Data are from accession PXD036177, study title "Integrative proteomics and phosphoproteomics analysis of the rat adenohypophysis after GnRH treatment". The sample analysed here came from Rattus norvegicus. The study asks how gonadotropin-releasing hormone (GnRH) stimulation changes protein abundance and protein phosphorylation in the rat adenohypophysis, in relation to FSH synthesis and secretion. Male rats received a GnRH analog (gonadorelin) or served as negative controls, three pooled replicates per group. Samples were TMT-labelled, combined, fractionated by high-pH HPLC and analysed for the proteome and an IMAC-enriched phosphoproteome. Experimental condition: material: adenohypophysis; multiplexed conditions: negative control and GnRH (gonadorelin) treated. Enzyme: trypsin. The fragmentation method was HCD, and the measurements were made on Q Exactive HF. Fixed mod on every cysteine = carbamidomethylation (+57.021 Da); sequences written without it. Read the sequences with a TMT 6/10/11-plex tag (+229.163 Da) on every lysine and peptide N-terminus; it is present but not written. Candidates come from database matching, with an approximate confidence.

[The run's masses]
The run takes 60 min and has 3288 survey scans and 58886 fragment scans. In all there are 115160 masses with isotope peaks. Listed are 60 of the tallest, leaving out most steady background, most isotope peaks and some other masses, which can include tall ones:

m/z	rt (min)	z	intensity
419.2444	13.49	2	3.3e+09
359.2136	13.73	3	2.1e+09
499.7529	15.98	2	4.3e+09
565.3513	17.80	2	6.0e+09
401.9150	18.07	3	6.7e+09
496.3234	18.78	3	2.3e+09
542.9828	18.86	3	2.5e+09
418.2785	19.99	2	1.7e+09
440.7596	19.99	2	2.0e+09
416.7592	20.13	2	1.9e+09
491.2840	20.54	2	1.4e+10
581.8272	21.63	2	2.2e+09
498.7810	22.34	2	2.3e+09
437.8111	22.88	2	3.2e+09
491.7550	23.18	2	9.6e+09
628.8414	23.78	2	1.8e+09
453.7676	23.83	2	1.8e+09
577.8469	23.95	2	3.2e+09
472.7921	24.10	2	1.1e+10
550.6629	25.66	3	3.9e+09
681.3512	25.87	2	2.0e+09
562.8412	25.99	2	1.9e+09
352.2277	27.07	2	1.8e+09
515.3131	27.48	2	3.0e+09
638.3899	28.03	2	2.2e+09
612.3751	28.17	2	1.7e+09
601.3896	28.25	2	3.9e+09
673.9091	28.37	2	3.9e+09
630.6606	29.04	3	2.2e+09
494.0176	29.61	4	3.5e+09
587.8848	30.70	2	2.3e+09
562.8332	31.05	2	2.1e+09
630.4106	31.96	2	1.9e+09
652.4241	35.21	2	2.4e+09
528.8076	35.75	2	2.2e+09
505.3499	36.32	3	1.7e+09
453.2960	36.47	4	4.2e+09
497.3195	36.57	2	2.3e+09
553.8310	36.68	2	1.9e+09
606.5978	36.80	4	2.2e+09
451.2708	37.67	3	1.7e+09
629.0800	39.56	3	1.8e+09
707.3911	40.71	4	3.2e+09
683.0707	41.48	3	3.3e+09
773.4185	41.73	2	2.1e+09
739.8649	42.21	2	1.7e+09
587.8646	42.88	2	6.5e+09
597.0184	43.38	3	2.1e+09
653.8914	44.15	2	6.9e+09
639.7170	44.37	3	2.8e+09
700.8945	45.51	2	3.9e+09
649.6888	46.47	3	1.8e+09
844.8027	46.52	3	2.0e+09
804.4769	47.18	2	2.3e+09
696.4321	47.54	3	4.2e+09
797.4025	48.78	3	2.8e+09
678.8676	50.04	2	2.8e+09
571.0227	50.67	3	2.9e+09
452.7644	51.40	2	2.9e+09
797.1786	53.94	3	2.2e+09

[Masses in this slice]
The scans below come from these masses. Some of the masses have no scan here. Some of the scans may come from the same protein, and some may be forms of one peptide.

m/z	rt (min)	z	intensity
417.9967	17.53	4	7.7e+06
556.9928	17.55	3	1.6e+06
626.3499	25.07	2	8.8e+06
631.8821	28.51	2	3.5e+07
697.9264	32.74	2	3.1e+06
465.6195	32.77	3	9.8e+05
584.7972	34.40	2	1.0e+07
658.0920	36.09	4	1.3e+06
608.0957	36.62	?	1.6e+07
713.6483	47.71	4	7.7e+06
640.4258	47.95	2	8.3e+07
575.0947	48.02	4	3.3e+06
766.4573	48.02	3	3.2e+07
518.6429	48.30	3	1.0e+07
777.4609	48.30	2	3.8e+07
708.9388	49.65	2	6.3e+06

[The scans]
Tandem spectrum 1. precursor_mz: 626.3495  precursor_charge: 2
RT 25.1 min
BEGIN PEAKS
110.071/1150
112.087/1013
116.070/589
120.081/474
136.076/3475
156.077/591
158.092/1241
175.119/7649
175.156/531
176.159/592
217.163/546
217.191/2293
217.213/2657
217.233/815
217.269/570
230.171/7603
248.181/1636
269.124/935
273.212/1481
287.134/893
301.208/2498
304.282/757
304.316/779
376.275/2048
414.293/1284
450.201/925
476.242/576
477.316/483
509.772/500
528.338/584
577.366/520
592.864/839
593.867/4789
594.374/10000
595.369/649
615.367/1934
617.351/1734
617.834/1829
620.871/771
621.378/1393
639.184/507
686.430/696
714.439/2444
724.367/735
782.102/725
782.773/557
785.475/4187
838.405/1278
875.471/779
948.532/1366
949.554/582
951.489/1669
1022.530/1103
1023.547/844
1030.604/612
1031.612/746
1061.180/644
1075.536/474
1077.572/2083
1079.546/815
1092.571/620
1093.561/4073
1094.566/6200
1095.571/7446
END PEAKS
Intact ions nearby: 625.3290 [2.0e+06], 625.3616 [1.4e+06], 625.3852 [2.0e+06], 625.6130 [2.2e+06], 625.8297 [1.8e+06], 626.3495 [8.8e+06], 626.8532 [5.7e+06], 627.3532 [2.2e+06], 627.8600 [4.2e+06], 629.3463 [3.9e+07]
Putative peptide: ALNSVAYER
Posterior probability: 0.99
From: Protachykinin-1 (Tac1, P06767)
Peaks accounted for: 112.09 imm. R-NH3 | 136.08 imm. Y | 158.09 y1-NH3 | 175.12 y1 | 230.17 cleaved tag | 273.21 a1 | 287.13 y2-NH3 | 301.21 b1 | 414.29 b2 | 450.20 y3-NH3 | 476.24 y8 2+ | 528.34 b3 | 615.37 b4 | 617.35 precursor-H2O 2+ | 617.83 precursor-NH3 2+ | 714.44 b5 | 724.37 y6 | 785.48 b6 | 838.41 y7 | 948.53 b7 | 951.49 y8 | 1077.57 b8

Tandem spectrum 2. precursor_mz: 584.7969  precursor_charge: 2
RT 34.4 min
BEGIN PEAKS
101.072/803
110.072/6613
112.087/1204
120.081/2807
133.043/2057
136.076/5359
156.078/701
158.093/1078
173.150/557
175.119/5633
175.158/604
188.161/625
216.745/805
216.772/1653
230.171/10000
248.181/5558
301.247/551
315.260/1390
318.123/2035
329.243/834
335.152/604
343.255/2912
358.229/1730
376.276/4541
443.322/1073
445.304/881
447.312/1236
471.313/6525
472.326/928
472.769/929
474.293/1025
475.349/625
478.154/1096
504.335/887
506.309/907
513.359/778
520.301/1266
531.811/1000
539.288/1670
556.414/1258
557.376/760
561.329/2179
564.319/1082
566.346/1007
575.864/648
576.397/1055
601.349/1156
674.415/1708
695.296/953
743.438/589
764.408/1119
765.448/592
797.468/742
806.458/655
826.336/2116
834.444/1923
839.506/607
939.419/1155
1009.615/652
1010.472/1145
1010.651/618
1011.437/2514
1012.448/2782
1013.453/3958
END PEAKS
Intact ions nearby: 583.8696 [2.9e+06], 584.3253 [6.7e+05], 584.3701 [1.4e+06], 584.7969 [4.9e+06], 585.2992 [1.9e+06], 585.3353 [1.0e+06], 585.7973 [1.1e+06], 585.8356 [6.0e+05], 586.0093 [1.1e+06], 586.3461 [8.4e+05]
Putative peptide: LMSLCCR
Posterior probability: 0.99
From: Ubiquitin-protein ligase E3C (Ube3c, D3ZHB7)
Peaks accounted for: 112.09 imm. R-NH3 | 133.04 imm. C(cam) | 158.09 y1-NH3 | 175.12 y1 | 230.17 cleaved tag | 315.26 a1 | 318.12 y2-NH3 | 335.15 y2 | 343.26 b1 | 474.29 b2 | 478.15 y3-NH3 | 561.33 b3 | 674.42 b4 | 695.30 y5 | 826.34 y6 | 834.44 b5

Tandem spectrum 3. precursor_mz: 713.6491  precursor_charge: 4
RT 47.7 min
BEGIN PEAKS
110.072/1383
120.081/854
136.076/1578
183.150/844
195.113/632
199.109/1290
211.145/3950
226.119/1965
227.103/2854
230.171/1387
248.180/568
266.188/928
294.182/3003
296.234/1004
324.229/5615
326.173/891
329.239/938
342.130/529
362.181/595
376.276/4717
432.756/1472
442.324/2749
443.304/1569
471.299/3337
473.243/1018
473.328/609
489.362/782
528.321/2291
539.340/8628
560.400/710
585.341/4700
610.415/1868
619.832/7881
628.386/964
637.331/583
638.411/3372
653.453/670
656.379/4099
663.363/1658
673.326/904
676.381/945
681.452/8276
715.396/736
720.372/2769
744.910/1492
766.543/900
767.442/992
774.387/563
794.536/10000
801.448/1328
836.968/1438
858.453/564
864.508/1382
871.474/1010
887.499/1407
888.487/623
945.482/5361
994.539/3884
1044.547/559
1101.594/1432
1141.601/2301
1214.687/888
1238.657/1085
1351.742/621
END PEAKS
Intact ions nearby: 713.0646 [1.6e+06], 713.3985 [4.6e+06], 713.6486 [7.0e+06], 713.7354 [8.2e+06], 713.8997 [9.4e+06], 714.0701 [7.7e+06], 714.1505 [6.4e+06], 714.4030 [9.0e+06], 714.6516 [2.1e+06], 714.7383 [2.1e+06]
Putative peptide: LLGTSADVDIHHLASLDPEVYK
Posterior probability: 0.99
From: Ubiquitin-protein ligase E3C (Ube3c, D3ZHB7)
Peaks accounted for: 110.07 imm. H | 136.08 imm. Y | 230.17 cleaved tag | 326.17 int(LDP) | 342.13 int(DPE) | 376.28 y1 | 432.76 y5 2+ | 539.34 y2 | 638.41 y3 | 663.36 b17 3+ | 676.38 b11 2+ | 744.91 b12 2+ | 767.44 y4 | 801.45 b13 2+ | 836.97 b14 2+ | 864.51 y5 | 871.47 b15-H2O 2+ | 887.50 b7 | 994.54 b17 2+ | 1101.59 b9 | 1214.69 b10 | 1238.66 b21 2+ | 1351.74 b11

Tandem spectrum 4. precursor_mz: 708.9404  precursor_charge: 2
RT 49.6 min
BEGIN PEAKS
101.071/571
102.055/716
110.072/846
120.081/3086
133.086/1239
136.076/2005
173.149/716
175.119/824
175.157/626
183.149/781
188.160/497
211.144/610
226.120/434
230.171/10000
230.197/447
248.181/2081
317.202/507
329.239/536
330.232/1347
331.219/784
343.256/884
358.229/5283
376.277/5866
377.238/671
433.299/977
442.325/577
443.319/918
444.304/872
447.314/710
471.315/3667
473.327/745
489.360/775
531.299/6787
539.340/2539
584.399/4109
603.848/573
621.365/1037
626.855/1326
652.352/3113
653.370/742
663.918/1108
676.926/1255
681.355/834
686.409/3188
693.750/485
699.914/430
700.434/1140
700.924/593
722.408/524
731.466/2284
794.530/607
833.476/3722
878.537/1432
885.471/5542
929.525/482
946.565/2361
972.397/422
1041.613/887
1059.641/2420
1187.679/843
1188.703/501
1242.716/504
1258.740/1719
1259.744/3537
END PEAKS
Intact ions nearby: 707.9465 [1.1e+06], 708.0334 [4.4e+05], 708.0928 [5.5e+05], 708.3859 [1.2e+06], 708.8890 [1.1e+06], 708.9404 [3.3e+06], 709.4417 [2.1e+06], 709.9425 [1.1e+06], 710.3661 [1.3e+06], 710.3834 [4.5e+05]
Putative peptide: QLLFFYK
Posterior probability: 0.99
From: Ubiquitin-protein ligase E3C (Ube3c, D3ZHB7)
Peaks accounted for: 101.07 imm. Q | 120.08 imm. F | 136.08 imm. Y | 230.17 cleaved tag | 330.23 a1 | 358.23 b1 | 376.28 y1 | 443.32 a2 | 471.32 b2 | 539.34 y2 | 584.40 b3 | 686.41 y3 | 731.47 b4 | 833.48 y4 | 878.54 b5 | 946.57 y5 | 1059.64 y6

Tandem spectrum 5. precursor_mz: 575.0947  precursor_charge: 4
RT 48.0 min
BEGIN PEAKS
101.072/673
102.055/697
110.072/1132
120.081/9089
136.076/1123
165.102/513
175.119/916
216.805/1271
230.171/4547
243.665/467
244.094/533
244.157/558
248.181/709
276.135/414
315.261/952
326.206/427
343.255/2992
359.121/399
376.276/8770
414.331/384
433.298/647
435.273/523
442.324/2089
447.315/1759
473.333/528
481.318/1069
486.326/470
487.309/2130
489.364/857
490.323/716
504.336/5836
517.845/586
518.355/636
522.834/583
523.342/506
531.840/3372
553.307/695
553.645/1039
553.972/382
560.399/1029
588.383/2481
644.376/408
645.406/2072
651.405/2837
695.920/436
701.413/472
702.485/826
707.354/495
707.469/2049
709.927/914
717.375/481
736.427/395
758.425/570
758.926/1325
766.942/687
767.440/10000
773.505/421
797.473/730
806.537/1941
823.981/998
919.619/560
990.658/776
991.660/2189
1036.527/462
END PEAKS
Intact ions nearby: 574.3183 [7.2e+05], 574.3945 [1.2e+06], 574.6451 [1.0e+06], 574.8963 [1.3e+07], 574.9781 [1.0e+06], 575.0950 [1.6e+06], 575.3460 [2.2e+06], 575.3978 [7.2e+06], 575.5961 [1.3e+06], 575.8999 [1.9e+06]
Putative peptide: KLFNTLNEDLFQK
Posterior probability: 0.98
From: Heat shock 70 kDa protein 13 (Hspa13, O35162)
Peaks accounted for: 101.07 imm. Q | 102.06 imm. E | 120.08 imm. F | 230.17 cleaved tag | 244.09 int(NE) | 244.16 y2-NH3 2+ | 276.14 int(FQ) | 326.21 y3 2+ | 359.12 int(NED) | 376.28 y1 | 481.32 b4 2+ | 486.33 y2-H2O | 487.31 y2-NH3 | 504.34 y2 | 522.83 b5-H2O 2+ | 531.84 b5 2+ | 588.38 b6 2+ | 645.41 b7 2+ | 651.41 y3 | 701.41 b8-NH3 2+ | 709.93 b8 2+ | 717.38 y10-NH3 2+ | 758.93 b9-NH3 2+ | 767.44 b9 2+ | 823.98 b10 2+

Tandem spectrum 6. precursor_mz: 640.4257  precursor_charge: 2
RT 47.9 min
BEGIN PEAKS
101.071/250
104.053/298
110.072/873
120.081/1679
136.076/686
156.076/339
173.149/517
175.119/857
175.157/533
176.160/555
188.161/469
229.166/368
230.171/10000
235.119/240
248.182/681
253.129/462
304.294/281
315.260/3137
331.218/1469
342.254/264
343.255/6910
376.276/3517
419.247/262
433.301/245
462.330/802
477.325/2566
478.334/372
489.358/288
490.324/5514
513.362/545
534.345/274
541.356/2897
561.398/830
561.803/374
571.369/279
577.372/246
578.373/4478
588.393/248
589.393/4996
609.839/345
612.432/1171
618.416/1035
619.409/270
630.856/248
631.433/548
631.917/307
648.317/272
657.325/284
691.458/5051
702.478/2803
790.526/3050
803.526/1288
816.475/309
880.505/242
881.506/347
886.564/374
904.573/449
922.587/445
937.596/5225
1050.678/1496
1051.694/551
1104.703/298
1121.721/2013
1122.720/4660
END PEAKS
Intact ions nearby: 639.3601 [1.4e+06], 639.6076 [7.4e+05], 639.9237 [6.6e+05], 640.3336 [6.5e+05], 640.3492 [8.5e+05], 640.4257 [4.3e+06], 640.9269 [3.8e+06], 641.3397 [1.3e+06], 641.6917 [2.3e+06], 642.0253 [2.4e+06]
Putative peptide: LFVLTTK
Posterior probability: 0.99
From: NudC domain-containing protein 1 (Nudcd1, A0A9K3Y8F7)
Peaks accounted for: 120.08 imm. F | 230.17 cleaved tag | 315.26 a1 | 343.26 b1 | 376.28 y1 | 462.33 a2 | 477.33 y2 | 490.32 b2 | 561.40 a3 | 578.37 y3 | 589.39 b3 | 631.92 precursor-NH3 2+ | 691.46 y4 | 702.48 b4 | 790.53 y5 | 803.53 b5 | 886.56 b6-H2O | 904.57 b6 | 937.60 y6

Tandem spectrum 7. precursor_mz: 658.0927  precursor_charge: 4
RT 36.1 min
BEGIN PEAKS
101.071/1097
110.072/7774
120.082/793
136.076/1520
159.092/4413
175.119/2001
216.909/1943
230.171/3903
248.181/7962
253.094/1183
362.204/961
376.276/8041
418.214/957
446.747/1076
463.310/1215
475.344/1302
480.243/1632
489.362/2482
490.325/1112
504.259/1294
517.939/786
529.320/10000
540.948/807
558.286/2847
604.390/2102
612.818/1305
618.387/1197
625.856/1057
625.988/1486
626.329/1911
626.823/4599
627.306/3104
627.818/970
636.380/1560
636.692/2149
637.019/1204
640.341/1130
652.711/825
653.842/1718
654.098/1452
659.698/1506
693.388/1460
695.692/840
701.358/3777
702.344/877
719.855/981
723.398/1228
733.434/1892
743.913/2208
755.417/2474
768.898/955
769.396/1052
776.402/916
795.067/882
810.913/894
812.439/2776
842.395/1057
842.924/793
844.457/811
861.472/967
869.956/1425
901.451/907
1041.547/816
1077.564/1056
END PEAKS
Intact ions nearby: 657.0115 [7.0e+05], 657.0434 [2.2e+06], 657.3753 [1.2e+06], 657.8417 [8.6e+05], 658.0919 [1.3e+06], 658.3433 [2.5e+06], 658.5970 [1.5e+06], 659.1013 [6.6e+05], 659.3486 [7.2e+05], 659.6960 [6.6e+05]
Putative peptide: RNFCPPNHWLSEQEDIK isolated at M+1
Posterior probability: 0.99
From: Ubiquitin-protein ligase E3C (Ube3c, D3ZHB7)
Peaks accounted for: 101.07 imm. Q | 110.07 imm. H | 120.08 imm. F | 159.09 imm. W | 230.17 cleaved tag | 376.28 y1 | 418.21 b8 3+ | 480.24 b9 3+ | 489.36 y2 | 517.94 b10 3+ | 558.29 b7 2+ | 604.39 y3 | 626.82 b8 2+ | 719.86 b9 2+ | 733.43 y4 | 776.40 b10 2+ | 810.91 b11-H2O 2+ | 844.46 y5-NH3 | 1077.56 y7

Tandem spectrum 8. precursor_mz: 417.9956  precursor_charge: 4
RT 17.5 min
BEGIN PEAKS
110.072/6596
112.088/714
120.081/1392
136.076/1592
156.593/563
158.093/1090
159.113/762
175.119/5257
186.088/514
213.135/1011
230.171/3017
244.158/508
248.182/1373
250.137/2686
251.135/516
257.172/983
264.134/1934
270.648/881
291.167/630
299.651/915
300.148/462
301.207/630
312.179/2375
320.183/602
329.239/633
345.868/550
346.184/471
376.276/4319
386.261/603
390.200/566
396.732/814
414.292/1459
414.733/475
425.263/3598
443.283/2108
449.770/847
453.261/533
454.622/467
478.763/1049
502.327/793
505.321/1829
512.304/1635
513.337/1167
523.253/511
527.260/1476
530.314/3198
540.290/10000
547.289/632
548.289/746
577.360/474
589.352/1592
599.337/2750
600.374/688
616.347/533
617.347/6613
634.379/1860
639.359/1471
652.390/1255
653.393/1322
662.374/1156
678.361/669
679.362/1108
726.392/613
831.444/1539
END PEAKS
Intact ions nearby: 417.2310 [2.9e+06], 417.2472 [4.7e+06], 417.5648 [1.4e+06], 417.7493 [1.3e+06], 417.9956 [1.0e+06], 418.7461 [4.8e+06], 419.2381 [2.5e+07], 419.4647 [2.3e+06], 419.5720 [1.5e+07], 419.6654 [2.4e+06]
Putative peptide: ALYGHGQISHK
Posterior probability: 0.99
From: Protachykinin-1 (Tac1, P06767)
Peaks accounted for: 110.07 imm. H | 136.08 imm. Y | 230.17 cleaved tag | 257.17 y2 2+ | 301.21 b1 | 345.87 y7 3+ | 376.28 y1 | 414.29 b2 | 414.73 b6 2+ | 449.77 y6 2+ | 478.76 b7 2+ | 513.34 y2 | 577.36 b3 | 600.37 y3 | 634.38 b4

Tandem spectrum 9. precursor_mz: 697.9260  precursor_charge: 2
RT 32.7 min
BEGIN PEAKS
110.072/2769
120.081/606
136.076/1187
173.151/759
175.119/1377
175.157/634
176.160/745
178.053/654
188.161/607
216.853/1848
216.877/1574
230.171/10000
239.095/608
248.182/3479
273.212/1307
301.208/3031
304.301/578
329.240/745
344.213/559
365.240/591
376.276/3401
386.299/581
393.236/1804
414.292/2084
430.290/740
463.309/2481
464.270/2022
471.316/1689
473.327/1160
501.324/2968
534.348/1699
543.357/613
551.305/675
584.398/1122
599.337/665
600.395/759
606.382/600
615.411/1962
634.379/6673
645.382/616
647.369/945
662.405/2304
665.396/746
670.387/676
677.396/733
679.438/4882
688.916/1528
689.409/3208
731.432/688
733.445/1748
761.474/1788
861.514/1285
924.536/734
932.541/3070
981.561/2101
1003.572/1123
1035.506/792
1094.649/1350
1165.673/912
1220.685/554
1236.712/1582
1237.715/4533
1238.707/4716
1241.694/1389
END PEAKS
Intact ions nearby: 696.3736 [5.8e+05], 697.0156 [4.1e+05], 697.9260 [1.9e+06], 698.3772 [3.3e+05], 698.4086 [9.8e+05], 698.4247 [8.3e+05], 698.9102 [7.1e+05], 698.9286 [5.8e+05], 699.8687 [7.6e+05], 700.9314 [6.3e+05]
Putative peptide: ALGYVQASK
Posterior probability: 0.99
From: NudC domain-containing protein 1 (Nudcd1, A0A9K3Y8F7)
Peaks accounted for: 136.08 imm. Y | 230.17 cleaved tag | 273.21 a1 | 301.21 b1 | 376.28 y1 | 386.30 a2 | 414.29 b2 | 463.31 y2 | 471.32 b3 | 534.35 y3 | 606.38 a4 | 634.38 b4 | 645.38 y4-NH3 | 662.41 y4 | 688.92 precursor-H2O 2+ | 689.41 precursor-NH3 2+ | 733.45 b5 | 761.47 y5 | 861.51 b6 | 924.54 y6 | 932.54 b7 | 981.56 y7 | 1094.65 y8

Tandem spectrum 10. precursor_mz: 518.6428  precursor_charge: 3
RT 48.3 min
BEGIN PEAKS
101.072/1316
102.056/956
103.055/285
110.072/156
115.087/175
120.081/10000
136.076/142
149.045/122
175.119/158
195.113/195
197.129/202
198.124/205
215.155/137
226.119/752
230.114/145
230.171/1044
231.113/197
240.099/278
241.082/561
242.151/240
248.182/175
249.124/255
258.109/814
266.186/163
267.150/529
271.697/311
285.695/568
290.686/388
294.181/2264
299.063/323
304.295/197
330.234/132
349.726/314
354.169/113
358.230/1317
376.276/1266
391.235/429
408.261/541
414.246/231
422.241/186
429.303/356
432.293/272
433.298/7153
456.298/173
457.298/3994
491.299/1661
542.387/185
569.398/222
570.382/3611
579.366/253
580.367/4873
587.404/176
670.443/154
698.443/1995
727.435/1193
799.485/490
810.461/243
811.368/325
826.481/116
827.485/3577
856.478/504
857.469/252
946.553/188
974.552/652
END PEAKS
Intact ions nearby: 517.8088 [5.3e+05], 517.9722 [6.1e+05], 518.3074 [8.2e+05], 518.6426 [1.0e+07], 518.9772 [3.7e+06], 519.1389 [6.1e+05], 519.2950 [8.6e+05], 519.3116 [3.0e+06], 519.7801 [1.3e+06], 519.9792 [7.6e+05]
Putative peptide: QVIQEFFGK
Posterior probability: 0.99
From: Heat shock 70 kDa protein 13 (Hspa13, O35162)
Peaks accounted for: 101.07 imm. Q | 102.06 imm. E | 120.08 imm. F | 230.11 int(QE-CO) | 230.17 cleaved tag | 240.10 int(QE-H2O) | 242.15 int(IQ) | 258.11 int(QE) | 290.69 y3 2+ | 330.23 a1 | 358.23 b1 | 376.28 y1 | 429.30 a2 | 433.30 y2 | 457.30 b2 | 542.39 a3 | 570.38 b3 | 580.37 y3 | 670.44 a4 | 698.44 b4 | 727.44 y4 | 799.49 a5 | 810.46 b5-NH3 | 827.49 b5 | 856.48 y5 | 946.55 a6 | 974.55 b6

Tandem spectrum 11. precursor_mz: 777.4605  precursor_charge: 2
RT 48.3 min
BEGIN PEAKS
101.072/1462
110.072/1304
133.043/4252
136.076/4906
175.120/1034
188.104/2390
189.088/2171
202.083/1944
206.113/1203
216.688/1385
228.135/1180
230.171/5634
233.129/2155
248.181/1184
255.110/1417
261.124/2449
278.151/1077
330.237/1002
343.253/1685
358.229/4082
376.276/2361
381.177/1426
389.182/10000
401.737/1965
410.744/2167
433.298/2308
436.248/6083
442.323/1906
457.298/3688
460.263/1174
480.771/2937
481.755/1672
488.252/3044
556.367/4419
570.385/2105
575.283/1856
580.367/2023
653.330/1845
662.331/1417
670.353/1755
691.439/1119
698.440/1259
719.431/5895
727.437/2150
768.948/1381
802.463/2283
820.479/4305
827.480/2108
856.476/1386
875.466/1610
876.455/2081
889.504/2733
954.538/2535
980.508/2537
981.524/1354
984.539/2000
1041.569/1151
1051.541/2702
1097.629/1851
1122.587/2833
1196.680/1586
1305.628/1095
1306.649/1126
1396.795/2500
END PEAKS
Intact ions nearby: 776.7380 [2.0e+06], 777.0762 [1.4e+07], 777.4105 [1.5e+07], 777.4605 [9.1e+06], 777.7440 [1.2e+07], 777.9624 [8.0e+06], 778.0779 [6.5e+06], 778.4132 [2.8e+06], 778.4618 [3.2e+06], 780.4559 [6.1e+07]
The same neutral mass as scan 10, in a different charge state and at about the same time. Recurring here: that scan's b3, b4, b5, y1, y2, y3, y4 and y5.
Putative peptide: QVIQEFFGK
Posterior probability: 0.99
From: Heat shock 70 kDa protein 13 (Hspa13, O35162)
Peaks accounted for: 101.07 imm. Q | 230.17 cleaved tag | 330.24 a1 | 358.23 b1 | 376.28 y1 | 433.30 y2 | 457.30 b2 | 570.39 b3 | 580.37 y3 | 698.44 b4 | 727.44 y4 | 768.95 precursor-NH3 2+ | 827.48 b5 | 856.48 y5 | 984.54 y6 | 1097.63 y7 | 1196.68 y8

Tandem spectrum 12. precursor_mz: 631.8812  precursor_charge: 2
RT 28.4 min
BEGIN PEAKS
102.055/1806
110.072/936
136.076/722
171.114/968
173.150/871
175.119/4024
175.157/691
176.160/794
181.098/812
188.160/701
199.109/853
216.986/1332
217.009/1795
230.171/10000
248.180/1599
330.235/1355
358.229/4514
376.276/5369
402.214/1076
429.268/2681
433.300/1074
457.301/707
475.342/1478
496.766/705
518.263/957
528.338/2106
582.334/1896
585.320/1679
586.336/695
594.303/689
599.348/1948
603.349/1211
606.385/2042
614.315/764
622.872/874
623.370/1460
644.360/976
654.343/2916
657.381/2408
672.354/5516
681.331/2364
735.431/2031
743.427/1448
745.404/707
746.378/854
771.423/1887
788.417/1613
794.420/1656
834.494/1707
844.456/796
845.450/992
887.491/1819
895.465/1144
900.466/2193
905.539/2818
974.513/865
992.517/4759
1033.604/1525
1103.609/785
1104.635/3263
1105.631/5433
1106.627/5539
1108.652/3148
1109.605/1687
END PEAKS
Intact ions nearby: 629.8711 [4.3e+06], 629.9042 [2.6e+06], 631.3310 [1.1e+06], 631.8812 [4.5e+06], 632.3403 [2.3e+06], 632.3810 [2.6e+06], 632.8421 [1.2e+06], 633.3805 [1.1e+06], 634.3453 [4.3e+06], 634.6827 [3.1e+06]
Putative peptide: QAVEMVK
Posterior probability: 0.99
From: Heat shock 70 kDa protein 13 (Hspa13, O35162)
Peaks accounted for: 102.06 imm. E | 230.17 cleaved tag | 330.24 a1 | 358.23 b1 | 376.28 y1 | 429.27 b2 | 475.34 y2 | 528.34 b3 | 606.39 y3 | 622.87 precursor-H2O 2+ | 623.37 precursor-NH3 2+ | 657.38 b4 | 735.43 y4 | 788.42 b5 | 834.49 y5 | 887.49 b6 | 905.54 y6

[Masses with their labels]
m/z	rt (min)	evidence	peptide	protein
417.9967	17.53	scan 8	ALYGHGQISHK	Tac1
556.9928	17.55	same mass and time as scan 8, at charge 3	ALYGHGQISHK	Tac1
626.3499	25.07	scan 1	ALNSVAYER	Tac1
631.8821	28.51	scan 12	QAVEMVK	Hspa13
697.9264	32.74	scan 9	ALGYVQASK	Nudcd1
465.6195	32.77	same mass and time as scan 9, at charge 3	ALGYVQASK	Nudcd1
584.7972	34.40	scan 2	LMSLCCR	Ube3c
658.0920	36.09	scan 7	RNFCPPNHWLSEQEDIK isolated at M+1	Ube3c
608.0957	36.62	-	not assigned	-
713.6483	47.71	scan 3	LLGTSADVDIHHLASLDPEVYK	Ube3c
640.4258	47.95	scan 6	LFVLTTK	Nudcd1
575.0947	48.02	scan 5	KLFNTLNEDLFQK	Hspa13
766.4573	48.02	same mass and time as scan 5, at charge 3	KLFNTLNEDLFQK	Hspa13
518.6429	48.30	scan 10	QVIQEFFGK	Hspa13
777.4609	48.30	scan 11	QVIQEFFGK	Hspa13
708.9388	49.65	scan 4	QLLFFYK	Ube3c

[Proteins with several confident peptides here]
- Scans 1 and 8: 2 peptides of Protachykinin-1 (Tac1, P06767). These scans cover residues 86-96 and 111-119 of its 130 residues.
- Scans 2, 3, 4 and 7: 4 peptides of Ubiquitin-protein ligase E3C (Ube3c, D3ZHB7). These scans cover residues 100-106, 147-153, 619-635 and 847-868 of its 1083 residues.
- Scans 5, 10, 11 and 12: 3 peptides of Heat shock 70 kDa protein 13 (Hspa13, O35162). These scans cover residues 290-296, 368-380 and 416-424 of its 471 residues.
- Scans 6 and 9: 2 peptides of NudC domain-containing protein 1 (Nudcd1, A0A9K3Y8F7). These scans cover residues 482-490 and 563-569 of its 580 residues.